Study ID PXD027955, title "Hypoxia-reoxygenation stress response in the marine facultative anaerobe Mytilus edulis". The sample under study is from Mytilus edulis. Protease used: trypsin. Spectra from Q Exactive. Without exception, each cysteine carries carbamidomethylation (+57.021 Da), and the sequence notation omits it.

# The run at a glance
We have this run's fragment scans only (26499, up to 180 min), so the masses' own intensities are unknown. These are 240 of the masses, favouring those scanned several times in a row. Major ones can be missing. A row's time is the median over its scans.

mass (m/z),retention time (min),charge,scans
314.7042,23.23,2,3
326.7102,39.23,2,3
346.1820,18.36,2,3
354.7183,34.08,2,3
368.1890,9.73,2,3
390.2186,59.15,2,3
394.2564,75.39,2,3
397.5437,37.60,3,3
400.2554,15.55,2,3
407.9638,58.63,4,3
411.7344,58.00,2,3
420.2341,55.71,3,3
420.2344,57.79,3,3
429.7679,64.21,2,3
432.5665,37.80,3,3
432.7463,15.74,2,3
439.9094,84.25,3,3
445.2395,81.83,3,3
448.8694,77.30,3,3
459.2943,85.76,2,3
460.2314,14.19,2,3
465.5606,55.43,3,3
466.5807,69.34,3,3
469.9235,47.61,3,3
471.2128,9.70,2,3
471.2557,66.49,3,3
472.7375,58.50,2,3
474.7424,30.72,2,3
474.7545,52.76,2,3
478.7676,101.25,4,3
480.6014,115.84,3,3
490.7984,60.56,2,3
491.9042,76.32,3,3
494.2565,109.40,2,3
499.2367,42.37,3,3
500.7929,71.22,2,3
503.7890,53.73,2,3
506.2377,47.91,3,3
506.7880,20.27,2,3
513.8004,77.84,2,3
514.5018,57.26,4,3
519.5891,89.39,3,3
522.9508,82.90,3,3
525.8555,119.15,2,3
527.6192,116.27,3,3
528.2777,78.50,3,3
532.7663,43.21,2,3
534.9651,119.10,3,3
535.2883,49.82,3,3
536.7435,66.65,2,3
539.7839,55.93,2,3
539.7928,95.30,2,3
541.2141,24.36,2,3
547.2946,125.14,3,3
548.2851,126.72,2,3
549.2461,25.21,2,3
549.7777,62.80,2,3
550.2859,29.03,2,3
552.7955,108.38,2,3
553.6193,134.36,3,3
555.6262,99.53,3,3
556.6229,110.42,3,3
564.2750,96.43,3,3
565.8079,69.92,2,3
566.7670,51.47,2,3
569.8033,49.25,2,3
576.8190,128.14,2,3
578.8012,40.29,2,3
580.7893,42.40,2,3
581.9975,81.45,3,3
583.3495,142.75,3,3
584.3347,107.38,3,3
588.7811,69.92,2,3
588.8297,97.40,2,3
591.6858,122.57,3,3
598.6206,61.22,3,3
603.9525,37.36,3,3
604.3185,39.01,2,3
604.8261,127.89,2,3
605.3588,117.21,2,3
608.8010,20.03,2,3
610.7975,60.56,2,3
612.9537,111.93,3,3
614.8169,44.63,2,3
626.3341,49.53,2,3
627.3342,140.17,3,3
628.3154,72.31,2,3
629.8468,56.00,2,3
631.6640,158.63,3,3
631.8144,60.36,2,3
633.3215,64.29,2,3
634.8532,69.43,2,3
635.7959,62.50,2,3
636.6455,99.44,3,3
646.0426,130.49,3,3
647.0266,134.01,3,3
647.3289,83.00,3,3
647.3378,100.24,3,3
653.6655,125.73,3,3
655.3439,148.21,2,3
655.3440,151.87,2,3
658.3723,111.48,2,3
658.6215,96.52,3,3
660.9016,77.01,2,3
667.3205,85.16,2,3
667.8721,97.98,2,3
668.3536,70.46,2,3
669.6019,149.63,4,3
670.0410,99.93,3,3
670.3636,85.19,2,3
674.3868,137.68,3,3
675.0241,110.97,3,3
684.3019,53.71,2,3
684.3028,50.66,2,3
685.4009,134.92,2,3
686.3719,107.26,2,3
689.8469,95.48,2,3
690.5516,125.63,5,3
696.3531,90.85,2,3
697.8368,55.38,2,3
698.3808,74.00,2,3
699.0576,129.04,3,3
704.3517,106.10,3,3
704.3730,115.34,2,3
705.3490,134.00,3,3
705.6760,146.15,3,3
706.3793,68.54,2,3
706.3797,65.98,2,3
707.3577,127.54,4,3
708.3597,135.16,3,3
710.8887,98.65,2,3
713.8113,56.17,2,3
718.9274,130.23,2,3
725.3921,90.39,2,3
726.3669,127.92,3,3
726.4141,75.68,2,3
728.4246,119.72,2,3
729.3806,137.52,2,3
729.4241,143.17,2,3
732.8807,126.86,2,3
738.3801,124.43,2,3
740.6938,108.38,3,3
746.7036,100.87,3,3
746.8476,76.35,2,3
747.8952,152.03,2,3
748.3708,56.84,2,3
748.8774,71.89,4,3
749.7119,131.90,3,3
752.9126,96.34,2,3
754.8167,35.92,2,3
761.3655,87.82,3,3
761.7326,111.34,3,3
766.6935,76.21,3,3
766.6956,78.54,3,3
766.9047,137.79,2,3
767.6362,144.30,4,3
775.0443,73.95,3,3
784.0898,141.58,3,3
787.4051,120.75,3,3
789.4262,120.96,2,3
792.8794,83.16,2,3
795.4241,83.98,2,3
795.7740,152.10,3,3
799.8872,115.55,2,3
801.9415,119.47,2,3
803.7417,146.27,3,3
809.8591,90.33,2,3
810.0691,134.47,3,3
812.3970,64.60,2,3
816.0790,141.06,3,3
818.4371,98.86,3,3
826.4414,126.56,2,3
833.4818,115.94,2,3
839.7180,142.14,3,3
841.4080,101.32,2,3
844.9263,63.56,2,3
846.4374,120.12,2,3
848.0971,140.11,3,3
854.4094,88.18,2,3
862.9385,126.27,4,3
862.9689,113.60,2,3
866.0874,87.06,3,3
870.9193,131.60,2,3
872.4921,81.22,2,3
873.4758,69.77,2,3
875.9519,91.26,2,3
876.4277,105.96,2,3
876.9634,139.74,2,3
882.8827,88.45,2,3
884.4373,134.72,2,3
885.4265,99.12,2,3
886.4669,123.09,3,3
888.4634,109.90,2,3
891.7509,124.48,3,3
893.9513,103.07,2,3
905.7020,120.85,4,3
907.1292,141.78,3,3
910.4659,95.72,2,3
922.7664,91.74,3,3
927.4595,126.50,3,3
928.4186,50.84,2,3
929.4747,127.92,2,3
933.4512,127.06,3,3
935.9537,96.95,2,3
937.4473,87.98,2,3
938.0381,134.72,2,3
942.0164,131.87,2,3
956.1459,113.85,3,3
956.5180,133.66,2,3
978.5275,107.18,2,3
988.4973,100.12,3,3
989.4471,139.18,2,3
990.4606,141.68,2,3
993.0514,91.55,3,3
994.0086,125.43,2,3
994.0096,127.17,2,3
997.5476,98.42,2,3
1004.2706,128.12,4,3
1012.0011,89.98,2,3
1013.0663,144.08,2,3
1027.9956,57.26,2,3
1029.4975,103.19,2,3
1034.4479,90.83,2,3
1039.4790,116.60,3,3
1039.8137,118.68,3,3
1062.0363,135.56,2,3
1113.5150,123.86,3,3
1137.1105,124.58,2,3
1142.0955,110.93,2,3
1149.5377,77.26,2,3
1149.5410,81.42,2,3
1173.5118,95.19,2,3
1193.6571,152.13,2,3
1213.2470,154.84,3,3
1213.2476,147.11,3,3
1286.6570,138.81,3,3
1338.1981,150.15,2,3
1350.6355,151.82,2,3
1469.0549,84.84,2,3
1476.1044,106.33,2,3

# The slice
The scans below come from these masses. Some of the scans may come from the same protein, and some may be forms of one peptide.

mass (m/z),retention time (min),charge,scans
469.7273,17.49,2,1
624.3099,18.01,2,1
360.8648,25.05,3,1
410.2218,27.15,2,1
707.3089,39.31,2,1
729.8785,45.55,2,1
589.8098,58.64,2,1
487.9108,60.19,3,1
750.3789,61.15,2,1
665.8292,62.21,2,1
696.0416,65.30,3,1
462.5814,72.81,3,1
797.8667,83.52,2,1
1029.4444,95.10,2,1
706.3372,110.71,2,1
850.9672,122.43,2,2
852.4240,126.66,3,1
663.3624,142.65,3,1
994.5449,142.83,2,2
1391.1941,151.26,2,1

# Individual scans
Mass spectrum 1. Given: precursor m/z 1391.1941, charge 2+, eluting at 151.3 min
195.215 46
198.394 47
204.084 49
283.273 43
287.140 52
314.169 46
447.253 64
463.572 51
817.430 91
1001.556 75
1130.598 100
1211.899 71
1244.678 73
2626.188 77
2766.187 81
What each peak is: 314.169 [b3], 447.253 [y4], 817.430 [y8], 1001.556 [y10], 1130.598 [y11]
Call: VVDVSYGGENGFNQAIELAADALSNVK at M+1
Estimated confidence: low
Alternatives: VVDVSYGGEN[Deamidated]GFNQAIELAADALSNVK (very low)

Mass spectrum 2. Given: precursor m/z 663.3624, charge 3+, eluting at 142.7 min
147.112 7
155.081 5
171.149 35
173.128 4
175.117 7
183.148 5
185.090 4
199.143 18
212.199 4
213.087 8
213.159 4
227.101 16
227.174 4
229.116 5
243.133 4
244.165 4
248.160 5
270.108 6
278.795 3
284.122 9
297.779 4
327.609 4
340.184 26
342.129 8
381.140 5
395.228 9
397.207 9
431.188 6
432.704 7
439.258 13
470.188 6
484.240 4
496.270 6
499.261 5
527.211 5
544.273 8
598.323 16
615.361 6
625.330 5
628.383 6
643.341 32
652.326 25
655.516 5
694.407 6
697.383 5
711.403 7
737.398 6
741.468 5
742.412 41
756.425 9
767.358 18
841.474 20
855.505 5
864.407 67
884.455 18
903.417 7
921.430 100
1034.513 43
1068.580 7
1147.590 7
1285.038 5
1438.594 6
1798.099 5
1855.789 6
What each peak is: 147.112 [y1], 155.081 [int GP], 171.149 [a2], 185.090 [int PD-CO], 199.143 [b2], 213.087 [int PD], 213.159 [int LV], 227.101 [int PE], 227.174 [int LL], 243.133 [int EL], 248.160 [y2], 270.108 [int GPD], 284.122 [int GPE], 340.184 [int PEL], 342.129 [int PDE], 395.228 [y3], 397.207 [int GPEL], 432.704 [y7++], 470.188 [int PDEQ], 652.326 [y5], 742.412 [b7], 767.358 [y6], 841.474 [b8], 864.407 [y7], 903.417 [y8-H2O], 921.430 [y8], 1034.513 [y9], 1147.590 [y10]
Call: VVFGPELVLLGPDEQFTK
Estimated confidence: high

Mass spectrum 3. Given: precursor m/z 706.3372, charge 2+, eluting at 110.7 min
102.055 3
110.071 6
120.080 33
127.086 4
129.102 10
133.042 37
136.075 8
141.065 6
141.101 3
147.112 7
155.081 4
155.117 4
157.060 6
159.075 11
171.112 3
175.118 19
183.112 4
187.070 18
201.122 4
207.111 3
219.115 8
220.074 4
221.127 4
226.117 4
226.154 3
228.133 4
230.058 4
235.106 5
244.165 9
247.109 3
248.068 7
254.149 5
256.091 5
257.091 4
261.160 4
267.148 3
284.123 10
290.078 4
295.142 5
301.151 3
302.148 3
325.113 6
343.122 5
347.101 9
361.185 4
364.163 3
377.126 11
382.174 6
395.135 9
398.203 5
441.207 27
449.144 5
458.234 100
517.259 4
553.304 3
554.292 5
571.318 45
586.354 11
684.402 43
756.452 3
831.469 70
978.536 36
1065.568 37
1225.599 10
What each peak is: 102.055 [immonium E], 120.080 [immonium F], 127.086 [int PG-CO], 133.042 [immonium C(cam)], 155.081 [int PG], 159.075 [a2], 175.118 [y1], 187.070 [b2], 207.111 [int SF-CO], 220.074 [int CS-CO], 230.058 [int CS-H2O], 235.106 [int SF], 248.068 [int CS], 261.160 [int FL], 267.148 [int FF-CO], 284.123 [int PGE], 290.078 [int EC], 295.142 [int FF], 347.101 [b3], 361.185 [y3], 364.163 [int SFF-H2O], 377.126 [int CSF-H2O], 382.174 [int SFF], 395.135 [int CSF], 441.207 [y4-NH3], 458.234 [y4], 553.304 [y5-H2O], 554.292 [y5-NH3], 571.318 [y5], 684.402 [y6], 831.469 [y7], 978.536 [y8], 1065.568 [y9], 1225.599 [y10]
Call: GECSFFLLPGER
Estimated confidence: high

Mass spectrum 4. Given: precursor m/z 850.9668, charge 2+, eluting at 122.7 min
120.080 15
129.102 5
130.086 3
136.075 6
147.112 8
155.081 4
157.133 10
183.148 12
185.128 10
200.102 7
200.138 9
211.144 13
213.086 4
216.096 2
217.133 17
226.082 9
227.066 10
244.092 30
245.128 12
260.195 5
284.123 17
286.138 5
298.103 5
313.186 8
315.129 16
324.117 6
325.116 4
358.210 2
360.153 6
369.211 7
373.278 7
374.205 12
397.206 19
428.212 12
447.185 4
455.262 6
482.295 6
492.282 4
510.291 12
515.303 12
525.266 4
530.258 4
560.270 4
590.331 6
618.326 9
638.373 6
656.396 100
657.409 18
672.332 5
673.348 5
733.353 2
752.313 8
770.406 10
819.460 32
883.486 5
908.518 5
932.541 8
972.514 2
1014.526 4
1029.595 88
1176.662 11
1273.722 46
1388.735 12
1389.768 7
What each peak is: 120.080 [immonium F], 129.102 [y1-H2O], 130.086 [y1-NH3], 136.075 [immonium Y], 147.112 [y1], 155.081 [int PG], 157.133 [a2], 183.148 [int PL-CO], 185.128 [b2], 200.102 [int AQ], 211.144 [int PL], 213.086 [int DP], 216.096 [int QD-CO], 217.133 [int PF-CO], 244.092 [int QD], 245.128 [int PF], 260.195 [y2], 284.123 [int PGE], 313.186 [b3], 315.129 [int AQD], 358.210 [int FPL], 360.153 [int DPF], 373.278 [y3], 374.205 [int PLY], 397.206 [int PGEI], 428.212 [b4], 447.185 [int YPGE], 455.262 [int PFPL], 510.291 [int PGEIL], 515.303 [y9++], 525.266 [b5], 618.326 [int PFPLY], 656.396 [y6], 672.332 [b6], 819.460 [y7], 932.541 [y8], 1029.595 [y9], 1176.662 [y10], 1273.722 [y11], 1388.735 [y12]
Call: LAQDPFPLYPGEILK
Estimated confidence: high

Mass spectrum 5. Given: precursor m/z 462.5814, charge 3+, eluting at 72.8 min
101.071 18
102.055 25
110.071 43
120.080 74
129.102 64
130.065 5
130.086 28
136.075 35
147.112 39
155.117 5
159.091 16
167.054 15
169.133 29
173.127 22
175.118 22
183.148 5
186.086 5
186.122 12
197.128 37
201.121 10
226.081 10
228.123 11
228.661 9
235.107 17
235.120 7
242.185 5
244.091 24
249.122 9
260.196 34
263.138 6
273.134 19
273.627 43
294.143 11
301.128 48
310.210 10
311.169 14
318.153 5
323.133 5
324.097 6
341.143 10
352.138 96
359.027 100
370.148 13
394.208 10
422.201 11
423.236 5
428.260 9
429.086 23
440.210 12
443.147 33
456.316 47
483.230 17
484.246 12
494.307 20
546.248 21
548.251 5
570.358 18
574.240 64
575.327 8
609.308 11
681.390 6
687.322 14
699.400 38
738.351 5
What each peak is: 102.055 [immonium E], 110.071 [immonium H], 129.102 [y1-H2O], 130.086 [y1-NH3], 136.075 [immonium Y], 147.112 [y1], 228.661 [y4++], 242.185 [y2-H2O], 260.196 [y2], 273.134 [a2], 301.128 [b2], 310.210 [int PVL], 311.169 [int NPV], 323.133 [int ENP-H2O], 341.143 [int ENP], 440.210 [int ENPV], 443.147 [b3-H2O], 456.316 [y4], 546.248 [a4], 570.358 [y5], 574.240 [b4], 681.390 [y6-H2O], 687.322 [b5], 699.400 [y6]
Call: HYCIIENPVLK
Estimated confidence: high

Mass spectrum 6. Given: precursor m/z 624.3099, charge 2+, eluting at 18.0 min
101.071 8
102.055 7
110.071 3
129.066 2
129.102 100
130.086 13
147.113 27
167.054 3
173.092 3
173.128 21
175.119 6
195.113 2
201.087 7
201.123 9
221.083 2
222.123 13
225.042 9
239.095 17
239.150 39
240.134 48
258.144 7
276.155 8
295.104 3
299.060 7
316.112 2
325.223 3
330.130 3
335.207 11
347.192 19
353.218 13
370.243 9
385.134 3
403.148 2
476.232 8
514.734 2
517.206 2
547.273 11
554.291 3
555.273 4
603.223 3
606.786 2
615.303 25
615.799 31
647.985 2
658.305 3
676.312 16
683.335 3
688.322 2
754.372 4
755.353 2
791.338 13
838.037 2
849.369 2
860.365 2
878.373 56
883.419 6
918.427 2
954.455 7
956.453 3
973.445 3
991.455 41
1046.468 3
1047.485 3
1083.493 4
What each peak is: 101.071 [a1], 102.055 [immonium E], 129.102 [y1-H2O], 130.086 [y1-NH3], 147.113 [y1], 173.092 [int EA-CO], 173.128 [int IS-CO], 201.087 [int EA], 201.123 [int IS], 239.150 [b2-H2O], 240.134 [b2-NH3], 258.144 [y2-H2O], 276.155 [y2], 316.112 [int DEA], 330.130 [int EAE], 347.192 [y3], 353.218 [b3-NH3], 370.243 [b3], 476.232 [y4], 547.273 [y5], 554.291 [b5-H2O], 555.273 [b5-NH3], 615.303 [precursor-H2O++], 615.799 [precursor-NH3++], 658.305 [y6-H2O], 676.312 [y6], 683.335 [b6-H2O], 754.372 [b7-H2O], 755.353 [b7-NH3], 791.338 [y7], 860.365 [y8-H2O], 878.373 [y8], 883.419 [b8-H2O], 954.455 [b9-H2O], 973.445 [y9-H2O], 991.455 [y9], 1083.493 [b10-H2O]
Call: QKISDEAEAEK
Estimated confidence: high

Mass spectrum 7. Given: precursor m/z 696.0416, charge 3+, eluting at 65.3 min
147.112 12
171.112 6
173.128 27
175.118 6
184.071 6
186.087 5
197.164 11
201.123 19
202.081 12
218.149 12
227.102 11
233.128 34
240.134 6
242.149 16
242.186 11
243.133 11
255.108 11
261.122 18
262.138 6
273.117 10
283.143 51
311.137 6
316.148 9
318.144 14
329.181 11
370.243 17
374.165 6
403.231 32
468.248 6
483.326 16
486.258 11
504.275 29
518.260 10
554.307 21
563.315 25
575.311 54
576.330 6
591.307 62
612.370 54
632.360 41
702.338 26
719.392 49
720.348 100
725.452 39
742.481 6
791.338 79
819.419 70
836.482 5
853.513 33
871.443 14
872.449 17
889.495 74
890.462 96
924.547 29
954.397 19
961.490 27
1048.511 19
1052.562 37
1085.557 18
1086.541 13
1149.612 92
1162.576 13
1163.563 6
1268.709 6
What each peak is: 147.112 [y1], 171.112 [int AV], 184.071 [int NS-H2O], 186.087 [int AN], 201.123 [y2-NH3], 202.081 [int NS], 218.149 [y2], 240.134 [b2-NH3], 242.149 [int QL], 243.133 [int LE], 255.108 [int ANS-H2O], 273.117 [int ANS], 316.148 [int VES], 329.181 [y3-NH3], 370.243 [b3], 374.165 [int STGQ], 403.231 [y4], 483.326 [b4], 504.275 [y5], 554.307 [b10-H2O++], 563.315 [b10++], 591.307 [y6], 612.370 [b5], 702.338 [y7-H2O], 720.348 [y7], 725.452 [b6], 819.419 [y8], 836.482 [b7-NH3], 853.513 [b7], 872.449 [y9-H2O], 890.462 [y9], 924.547 [b8], 961.490 [y10]
Call: KQLLELQANSAAVESTGQAK
Estimated confidence: high
Likely also present: KLPYGISPTSLSK (2+), giving 242.186 [b2], 632.360 [y6], 719.392 [y7], 889.495 [y9], 1052.562 [y10], 1149.612 [y11]

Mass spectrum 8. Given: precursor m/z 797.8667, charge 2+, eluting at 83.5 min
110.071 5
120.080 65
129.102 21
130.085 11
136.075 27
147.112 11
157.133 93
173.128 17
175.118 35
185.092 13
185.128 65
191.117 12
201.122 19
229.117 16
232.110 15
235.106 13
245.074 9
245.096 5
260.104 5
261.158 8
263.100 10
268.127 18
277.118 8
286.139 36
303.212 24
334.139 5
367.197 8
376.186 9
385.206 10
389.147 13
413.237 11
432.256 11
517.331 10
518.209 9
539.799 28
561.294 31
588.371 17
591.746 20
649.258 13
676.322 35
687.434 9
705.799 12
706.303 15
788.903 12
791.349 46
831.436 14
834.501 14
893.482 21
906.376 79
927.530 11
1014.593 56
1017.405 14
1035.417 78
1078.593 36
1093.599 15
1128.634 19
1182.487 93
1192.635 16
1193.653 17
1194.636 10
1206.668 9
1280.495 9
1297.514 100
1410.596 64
What each peak is: 120.080 [immonium F], 157.133 [a2], 175.118 [y1], 185.128 [b2], 201.122 [int LD-CO], 229.117 [int LD], 235.106 [int DF-CO], 245.074 [int ED], 263.100 [int DF], 277.118 [int FE], 303.212 [y2], 376.186 [int LDF], 413.237 [b4], 432.256 [y3], 518.209 [y8++], 561.294 [y4], 591.746 [y9++], 649.258 [y10++], 676.322 [y5], 705.799 [y11++], 706.303 [y11++ 13C], 791.349 [y6], 906.376 [y7], 1017.405 [y8-H2O], 1035.417 [y8], 1182.487 [y9], 1280.495 [y10-NH3], 1297.514 [y10], 1410.596 [y11]
Call: AILDFEDDDEEKR
Estimated confidence: high

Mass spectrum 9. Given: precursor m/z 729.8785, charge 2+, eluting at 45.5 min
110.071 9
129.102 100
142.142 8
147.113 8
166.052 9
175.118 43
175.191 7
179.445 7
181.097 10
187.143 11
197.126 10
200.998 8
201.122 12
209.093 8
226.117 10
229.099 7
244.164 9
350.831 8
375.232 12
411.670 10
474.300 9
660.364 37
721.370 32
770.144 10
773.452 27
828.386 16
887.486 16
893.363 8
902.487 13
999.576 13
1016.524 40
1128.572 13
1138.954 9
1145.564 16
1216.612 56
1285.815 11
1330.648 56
What each peak is: 175.118 [y1], 201.122 [int VT], 226.117 [b2-NH3], 375.232 [y3], 474.300 [y4], 660.364 [y6], 721.370 [precursor-NH3++], 773.452 [y7], 902.487 [y8], 1016.524 [y9], 1145.564 [y10], 1216.612 [y11], 1330.648 [y12]
Call: KNAENELGEVTVR
Estimated confidence: high

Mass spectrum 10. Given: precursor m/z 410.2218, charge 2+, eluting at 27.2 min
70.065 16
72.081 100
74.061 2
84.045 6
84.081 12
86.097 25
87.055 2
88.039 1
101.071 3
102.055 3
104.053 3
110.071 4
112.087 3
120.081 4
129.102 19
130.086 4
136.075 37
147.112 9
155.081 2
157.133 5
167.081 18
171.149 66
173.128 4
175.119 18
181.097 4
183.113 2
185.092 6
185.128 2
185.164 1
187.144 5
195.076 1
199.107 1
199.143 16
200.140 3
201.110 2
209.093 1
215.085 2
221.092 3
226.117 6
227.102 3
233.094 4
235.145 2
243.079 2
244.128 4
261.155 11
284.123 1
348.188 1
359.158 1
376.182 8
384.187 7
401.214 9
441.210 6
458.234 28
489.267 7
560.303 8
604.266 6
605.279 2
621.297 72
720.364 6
What each peak is: 70.065 [immonium P], 72.081 [immonium V], 84.045 [immonium E-H2O], 102.055 [immonium E], 112.087 [immonium R-NH3], 136.075 [immonium Y], 155.081 [int GP], 171.149 [a2], 175.119 [y1], 199.107 [int PE-CO], 199.143 [b2], 209.093 [int PE-H2O], 221.092 [int YG], 227.102 [int PE], 284.123 [int GPE], 384.187 [y3-NH3], 401.214 [y3], 441.210 [y4-NH3], 458.234 [y4], 604.266 [y5-NH3], 621.297 [y5], 720.364 [y6]
Call: VVYGPER
Estimated confidence: high

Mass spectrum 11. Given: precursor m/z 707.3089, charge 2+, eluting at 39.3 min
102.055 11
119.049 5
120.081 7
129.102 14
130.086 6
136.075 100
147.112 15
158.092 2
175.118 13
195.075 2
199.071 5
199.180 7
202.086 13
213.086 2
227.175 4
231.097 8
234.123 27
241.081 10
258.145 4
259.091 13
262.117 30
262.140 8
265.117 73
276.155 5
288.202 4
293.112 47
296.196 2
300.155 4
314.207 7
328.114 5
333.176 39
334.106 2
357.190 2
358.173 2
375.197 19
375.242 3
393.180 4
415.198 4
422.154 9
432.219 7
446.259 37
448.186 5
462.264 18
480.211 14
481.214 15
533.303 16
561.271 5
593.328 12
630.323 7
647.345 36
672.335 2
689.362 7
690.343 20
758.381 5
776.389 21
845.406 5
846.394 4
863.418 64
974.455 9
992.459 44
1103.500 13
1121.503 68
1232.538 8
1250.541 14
What each peak is: 102.055 [immonium E], 136.075 [immonium Y], 158.092 [y1-NH3], 175.118 [y1], 231.097 [int EE-CO], 241.081 [int EE-H2O], 259.091 [int EE], 265.117 [a2], 288.202 [y2], 293.112 [b2], 422.154 [b3], 462.264 [y4], 533.303 [y5], 630.323 [y6-NH3], 647.345 [y6], 758.381 [y7-H2O], 776.389 [y7], 845.406 [y8-H2O], 846.394 [y8-NH3], 863.418 [y8], 974.455 [y9-H2O], 992.459 [y9], 1103.500 [y10-H2O], 1121.503 [y10], 1232.538 [y11-H2O], 1250.541 [y11]
Call: YEEESENASSLR
Estimated confidence: high

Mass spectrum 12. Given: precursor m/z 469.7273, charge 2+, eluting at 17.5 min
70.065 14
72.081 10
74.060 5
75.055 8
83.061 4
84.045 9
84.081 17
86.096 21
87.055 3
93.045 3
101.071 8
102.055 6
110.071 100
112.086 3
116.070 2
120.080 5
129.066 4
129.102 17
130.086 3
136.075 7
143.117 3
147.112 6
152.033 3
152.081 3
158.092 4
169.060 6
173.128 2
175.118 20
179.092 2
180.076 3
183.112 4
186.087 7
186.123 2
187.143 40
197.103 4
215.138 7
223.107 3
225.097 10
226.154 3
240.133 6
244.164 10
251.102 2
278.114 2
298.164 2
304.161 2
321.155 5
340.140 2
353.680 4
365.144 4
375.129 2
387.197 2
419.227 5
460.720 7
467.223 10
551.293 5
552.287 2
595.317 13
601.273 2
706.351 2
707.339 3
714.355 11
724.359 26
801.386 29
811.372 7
What each peak is: 72.081 [immonium V], 87.055 [immonium N], 110.071 [immonium H], 112.086 [immonium R-NH3], 136.075 [immonium Y], 158.092 [y1-NH3], 175.118 [y1], 197.103 [a2], 225.097 [b2], 321.155 [y2-NH3], 365.144 [int SYN], 460.720 [precursor-H2O++], 551.293 [y4], 601.273 [b5], 714.355 [y5], 801.386 [y6]
Call: HSYNVYR
Estimated confidence: high

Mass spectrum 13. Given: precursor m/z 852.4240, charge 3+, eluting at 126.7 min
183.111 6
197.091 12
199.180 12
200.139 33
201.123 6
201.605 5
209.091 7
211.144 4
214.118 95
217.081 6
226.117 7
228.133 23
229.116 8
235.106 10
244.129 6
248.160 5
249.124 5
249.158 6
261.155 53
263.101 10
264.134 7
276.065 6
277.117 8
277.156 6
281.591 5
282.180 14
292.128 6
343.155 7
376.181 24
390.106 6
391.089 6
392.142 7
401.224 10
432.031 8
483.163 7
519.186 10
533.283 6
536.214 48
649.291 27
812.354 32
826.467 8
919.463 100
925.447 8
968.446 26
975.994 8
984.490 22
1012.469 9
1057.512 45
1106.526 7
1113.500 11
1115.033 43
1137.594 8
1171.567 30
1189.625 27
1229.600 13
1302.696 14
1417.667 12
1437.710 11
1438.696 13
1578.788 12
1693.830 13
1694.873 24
What each peak is: 183.111 [int SL-H2O], 197.091 [b2-NH3], 200.139 [int NI-CO], 201.123 [int SL], 211.144 [int PI], 214.118 [b2], 228.133 [int NI], 229.116 [int ID], 235.106 [int DF-CO], 244.129 [y2-NH3], 249.124 [int FE-CO], 249.158 [int LY-CO], 261.155 [y2], 263.101 [int DF], 276.065 [int CD], 277.117 [int FE], 277.156 [int LY], 376.181 [y3], 390.106 [int CDN], 392.142 [int DFE], 519.186 [y4-NH3], 536.214 [y4], 649.291 [y5], 812.354 [y6], 919.463 [y15++], 925.447 [y7], 1012.469 [y8], 1057.512 [y17++], 1106.526 [y18-NH3++], 1115.033 [y18++], 1171.567 [y19++], 1437.710 [y12]
Call: VNIDFEPFRPINTSLYLCDNK
Estimated confidence: high

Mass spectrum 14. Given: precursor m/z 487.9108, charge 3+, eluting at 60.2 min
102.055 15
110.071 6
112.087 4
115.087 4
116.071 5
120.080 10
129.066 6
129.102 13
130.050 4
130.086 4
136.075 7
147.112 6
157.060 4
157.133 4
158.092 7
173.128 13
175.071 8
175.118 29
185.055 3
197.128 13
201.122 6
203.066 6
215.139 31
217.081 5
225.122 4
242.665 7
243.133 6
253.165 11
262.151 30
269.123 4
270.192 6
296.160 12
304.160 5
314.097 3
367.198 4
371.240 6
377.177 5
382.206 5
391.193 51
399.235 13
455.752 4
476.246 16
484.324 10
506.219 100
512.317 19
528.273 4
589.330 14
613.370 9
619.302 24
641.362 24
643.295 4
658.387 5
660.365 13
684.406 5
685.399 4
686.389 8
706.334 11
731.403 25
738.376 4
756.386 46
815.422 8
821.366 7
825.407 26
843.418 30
What each peak is: 102.055 [immonium E], 112.087 [immonium R-NH3], 158.092 [y1-NH3], 173.128 [int SL-CO], 175.071 [int DS-CO], 175.118 [y1], 185.055 [int DS-H2O], 201.122 [int SL], 203.066 [int DS], 215.139 [int EL-CO], 217.081 [int SE], 225.122 [int EL-H2O], 243.133 [int EL], 253.165 [b2-NH3], 270.192 [b2], 304.160 [y2], 371.240 [a3], 382.206 [b3-NH3], 391.193 [y3], 399.235 [b3], 484.324 [a4], 506.219 [y4], 512.317 [b4], 528.273 [int RELE], 619.302 [y5], 641.362 [b5], 706.334 [y6], 738.376 [b6-H2O], 756.386 [b6], 815.422 [a7], 821.366 [y7], 825.407 [b7-H2O], 843.418 [b7]
Call: IRELEDSLDSER
Estimated confidence: high

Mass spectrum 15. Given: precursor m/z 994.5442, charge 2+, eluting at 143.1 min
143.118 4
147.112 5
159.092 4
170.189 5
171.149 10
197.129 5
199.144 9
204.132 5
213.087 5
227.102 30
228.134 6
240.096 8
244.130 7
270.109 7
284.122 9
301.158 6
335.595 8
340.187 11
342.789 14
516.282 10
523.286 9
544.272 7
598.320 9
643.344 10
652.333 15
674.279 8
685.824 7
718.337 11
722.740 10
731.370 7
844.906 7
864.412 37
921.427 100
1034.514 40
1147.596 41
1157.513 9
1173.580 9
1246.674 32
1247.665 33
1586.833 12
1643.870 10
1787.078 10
Same neutral mass as scan 2, in a different charge state and at about the same time. Shared peaks include that scan's b2, y1, y5, y7, y8, y9 and y10.
What each peak is: 147.112 [y1], 171.149 [a2], 199.144 [b2], 213.087 [int PD], 227.102 [int PE], 270.109 [int GPD], 284.122 [int GPE], 340.187 [int PEL], 523.286 [y4], 652.333 [y5], 864.412 [y7], 921.427 [y8], 1034.514 [y9], 1147.596 [y10], 1246.674 [y11]
Call: VVFGPELVLLGPDEQFTK
Estimated confidence: high

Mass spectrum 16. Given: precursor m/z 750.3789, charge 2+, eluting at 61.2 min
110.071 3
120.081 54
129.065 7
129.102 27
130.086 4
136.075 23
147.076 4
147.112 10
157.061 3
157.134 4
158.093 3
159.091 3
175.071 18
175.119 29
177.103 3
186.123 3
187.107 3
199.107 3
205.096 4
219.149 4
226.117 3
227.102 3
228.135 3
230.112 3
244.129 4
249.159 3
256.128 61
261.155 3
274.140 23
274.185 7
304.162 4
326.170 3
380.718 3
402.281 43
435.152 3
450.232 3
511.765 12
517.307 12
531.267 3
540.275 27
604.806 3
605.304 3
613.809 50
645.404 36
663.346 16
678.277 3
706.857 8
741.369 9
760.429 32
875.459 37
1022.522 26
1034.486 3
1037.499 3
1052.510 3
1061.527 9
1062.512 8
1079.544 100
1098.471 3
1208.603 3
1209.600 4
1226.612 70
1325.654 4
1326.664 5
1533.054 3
What each peak is: 120.081 [immonium F], 147.076 [a2], 157.061 [b2-H2O], 158.093 [y1-NH3], 175.071 [b2], 175.119 [y1], 177.103 [int FG-CO], 187.107 [int SV], 205.096 [int FG], 244.129 [int DK], 256.128 [b3-H2O], 274.140 [b3], 274.185 [y2], 304.162 [int VFG], 380.718 [y6++], 402.281 [y3], 435.152 [int GFDD], 511.765 [y8++], 517.307 [y4], 531.267 [y9-H2O++], 540.275 [y9++], 604.806 [y10-H2O++], 605.304 [y10-H2O++ 13C], 613.809 [y10++], 645.404 [y5], 663.346 [y11++], 706.857 [y12++], 741.369 [precursor-H2O++], 760.429 [y6], 875.459 [y7], 1022.522 [y8], 1061.527 [y9-H2O], 1062.512 [y9-NH3], 1079.544 [y9], 1098.471 [b10], 1208.603 [y10-H2O], 1209.600 [y10-H2O 13C], 1226.612 [y10]
Call: SSVFGFDDKDKVR
Estimated confidence: high

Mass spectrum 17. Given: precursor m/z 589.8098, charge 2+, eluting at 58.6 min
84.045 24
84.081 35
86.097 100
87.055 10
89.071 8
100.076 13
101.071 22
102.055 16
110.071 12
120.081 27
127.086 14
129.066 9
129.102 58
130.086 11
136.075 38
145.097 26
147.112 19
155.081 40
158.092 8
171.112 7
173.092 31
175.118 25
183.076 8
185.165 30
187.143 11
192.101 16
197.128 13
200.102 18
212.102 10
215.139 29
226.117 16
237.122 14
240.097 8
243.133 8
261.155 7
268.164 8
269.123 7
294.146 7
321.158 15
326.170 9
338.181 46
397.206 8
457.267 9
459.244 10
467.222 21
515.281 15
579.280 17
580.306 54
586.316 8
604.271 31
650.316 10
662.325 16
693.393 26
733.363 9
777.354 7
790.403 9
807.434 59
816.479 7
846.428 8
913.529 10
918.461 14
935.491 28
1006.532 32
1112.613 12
What each peak is: 84.045 [immonium E-H2O], 86.097 [immonium L/I], 87.055 [immonium N], 101.071 [immonium Q], 102.055 [immonium E], 136.075 [immonium Y], 145.097 [a2], 155.081 [b2-H2O], 158.092 [y1-NH3], 173.092 [b2], 175.118 [y1], 200.102 [int AQ], 215.139 [int IE-CO], 226.117 [b3-H2O], 243.133 [int IE], 321.158 [y2-NH3], 338.181 [y2], 459.244 [y7-H2O++], 467.222 [y3], 580.306 [y4], 693.393 [y5], 790.403 [y6-NH3], 807.434 [y6], 918.461 [y7-NH3], 935.491 [y7], 1006.532 [y8]
Call: ATAQNIIEYR
Estimated confidence: high

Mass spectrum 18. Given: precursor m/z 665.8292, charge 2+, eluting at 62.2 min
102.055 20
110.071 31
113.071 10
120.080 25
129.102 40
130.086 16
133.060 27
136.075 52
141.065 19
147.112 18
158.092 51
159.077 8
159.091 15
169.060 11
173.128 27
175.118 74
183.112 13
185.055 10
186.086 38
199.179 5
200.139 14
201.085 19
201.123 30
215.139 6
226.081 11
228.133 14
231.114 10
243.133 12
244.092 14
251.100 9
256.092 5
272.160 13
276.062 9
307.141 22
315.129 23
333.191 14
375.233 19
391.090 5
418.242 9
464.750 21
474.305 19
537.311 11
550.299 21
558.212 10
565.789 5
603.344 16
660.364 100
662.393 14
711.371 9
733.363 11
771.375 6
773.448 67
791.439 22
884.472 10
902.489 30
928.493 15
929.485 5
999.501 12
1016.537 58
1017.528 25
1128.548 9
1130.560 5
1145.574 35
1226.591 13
Relative to scan 9, the neutral mass is about 128.10 Da lighter. Shared peaks include that scan's y1, y3, y4, y6, y7, y8, y9 and y10.
What each peak is: 102.055 [immonium E], 158.092 [a2], 169.060 [b2-NH3], 173.128 [int VT-CO], 175.118 [y1], 183.112 [int VT-H2O], 186.086 [b2], 201.085 [int AE], 201.123 [int VT], 215.139 [int EL-CO], 226.081 [int EN-H2O], 243.133 [int EL], 244.092 [int EN], 315.129 [b3], 375.233 [y3], 474.305 [y4], 558.212 [b5], 603.344 [y5], 660.364 [y6], 773.448 [y7], 884.472 [y8-H2O], 902.489 [y8], 999.501 [y9-NH3], 1016.537 [y9], 1128.548 [y10-NH3], 1145.574 [y10]
Call: NAENELGEVTVR
Estimated confidence: fairly high

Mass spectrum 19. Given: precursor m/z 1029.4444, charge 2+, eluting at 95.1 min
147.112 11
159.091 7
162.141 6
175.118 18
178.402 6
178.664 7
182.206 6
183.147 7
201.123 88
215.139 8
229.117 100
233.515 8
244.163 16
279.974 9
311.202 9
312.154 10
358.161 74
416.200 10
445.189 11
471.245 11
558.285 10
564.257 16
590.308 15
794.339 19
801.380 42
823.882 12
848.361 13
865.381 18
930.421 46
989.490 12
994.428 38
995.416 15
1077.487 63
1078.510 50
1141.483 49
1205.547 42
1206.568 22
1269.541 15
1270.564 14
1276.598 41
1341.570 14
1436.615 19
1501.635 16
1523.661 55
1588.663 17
What each peak is: 175.118 [y1], 201.123 [a2], 229.117 [b2], 358.161 [b3], 471.245 [b4], 558.285 [b5], 564.257 [y4], 794.339 [y6], 801.380 [y7-CH4SO], 848.361 [y7-NH3], 865.381 [y7], 930.421 [y8-CH4SO], 994.428 [y8], 1077.487 [y9-CH4SO], 1141.483 [y9], 1205.547 [y10-CH4SO], 1269.541 [y10], 1436.615 [y12-CH4SO]
Call: DLELSCAQFEATEQNM[Oxidation]R
Estimated confidence: high

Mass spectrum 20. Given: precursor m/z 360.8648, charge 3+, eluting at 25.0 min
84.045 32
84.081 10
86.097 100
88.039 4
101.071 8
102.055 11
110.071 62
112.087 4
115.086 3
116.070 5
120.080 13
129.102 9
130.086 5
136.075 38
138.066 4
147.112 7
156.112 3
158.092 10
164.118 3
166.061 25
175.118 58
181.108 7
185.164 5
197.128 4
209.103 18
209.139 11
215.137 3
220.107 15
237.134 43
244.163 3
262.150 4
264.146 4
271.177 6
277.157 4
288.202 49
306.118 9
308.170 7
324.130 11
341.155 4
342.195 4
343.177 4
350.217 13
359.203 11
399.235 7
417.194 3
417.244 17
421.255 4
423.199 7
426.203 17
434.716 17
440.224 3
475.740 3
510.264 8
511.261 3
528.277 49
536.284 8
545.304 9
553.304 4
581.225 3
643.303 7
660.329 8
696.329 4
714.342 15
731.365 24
What each peak is: 84.045 [immonium E-H2O], 86.097 [immonium L/I], 88.039 [immonium D], 101.071 [immonium Q], 102.055 [immonium E], 110.071 [immonium H], 112.087 [immonium R-NH3], 158.092 [y1-NH3], 175.118 [y1], 181.108 [int HA-CO], 185.164 [a2], 209.103 [int HA], 209.139 [int VH-CO], 237.134 [int VH], 271.177 [y2-NH3], 288.202 [y2], 308.170 [int VHA], 324.130 [int HAD], 350.217 [b3], 399.235 [y3-H2O], 417.244 [y3], 421.255 [b4], 423.199 [int VHAD], 426.203 [y7-NH3++], 434.716 [y7++], 475.740 [y8-NH3++], 528.277 [y4-NH3], 536.284 [b5], 545.304 [y4], 643.303 [y5-NH3], 660.329 [y5], 714.342 [y6-NH3], 731.365 [y6]
Call: LVHADQEIR
Estimated confidence: high

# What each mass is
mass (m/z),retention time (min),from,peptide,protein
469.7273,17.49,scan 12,HSYNVYR,Paramyosin (A0A8S3RM96)
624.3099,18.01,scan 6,QKISDEAEAEK,Major vault protein (A0A8S3PP89)
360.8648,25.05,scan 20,LVHADQEIR,Major vault protein (A0A8S3PP89)
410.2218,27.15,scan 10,VVYGPER,Major vault protein (A0A8S3PP89)
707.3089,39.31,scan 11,YEEESENASSLR,Paramyosin (A0A8S3RM96)
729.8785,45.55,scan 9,KNAENELGEVTVR,Paramyosin (A0A8S3RM96)
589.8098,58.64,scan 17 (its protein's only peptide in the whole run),ATAQNIIEYR,Endonuclease/exonuclease/phosphatase family domain-containing protein 1 (A0A8S3QGN7) (rests on one peptide)
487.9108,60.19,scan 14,IRELEDSLDSER,Paramyosin (A0A8S3RM96)
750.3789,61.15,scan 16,SSVFGFDDKDKVR,Major vault protein (A0A8S3PP89)
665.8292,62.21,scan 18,NAENELGEVTVR,Paramyosin (A0A8S3RM96)
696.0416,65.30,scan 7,KQLLELQANSAAVESTGQAK,Major vault protein (A0A8S3PP89)
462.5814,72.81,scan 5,HYCIIENPVLK,Major vault protein (A0A8S3PP89)
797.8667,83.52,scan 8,AILDFEDDDEEKR,Major vault protein (A0A8S3PP89)
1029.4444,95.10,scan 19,DLELSCAQFEATEQNM[Oxidation]R,Paramyosin (A0A8S3RM96)
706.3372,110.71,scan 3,GECSFFLLPGER,Major vault protein (A0A8S3PP89)
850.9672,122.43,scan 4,LAQDPFPLYPGEILK,Major vault protein (A0A8S3PP89)
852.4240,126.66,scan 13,VNIDFEPFRPINTSLYLCDNK,Eukaryotic peptide chain release factor subunit 1 (A0A8S3STS9)
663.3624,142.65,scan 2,VVFGPELVLLGPDEQFTK,a variant or close relative of Major vault protein (A0A8S3PP89)
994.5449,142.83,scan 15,VVFGPELVLLGPDEQFTK,a variant or close relative of Major vault protein (A0A8S3PP89)
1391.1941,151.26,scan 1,VVDVSYGGENGFNQAIELAADALSNVK at M+1 (uncertain),"Eukaryotic peptide chain release factor subunit 1 (A0A8S3STS9), if the peptide is right"

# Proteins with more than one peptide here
- Scans 2, 3, 4, 5, 6, 7, 8, 10, 15, 16 and 20: 10 peptides of Major vault protein (MEDL_1285, A0A8S3PP89) or of its close relatives.
- Scans 9, 11, 12, 14, 18 and 19: 6 peptides of Paramyosin (MEDL_24660, A0A8S3RM96). These scans cover residues 21-27, 41-52, 103-119, 273-284 and 627-639 of its 869 residues.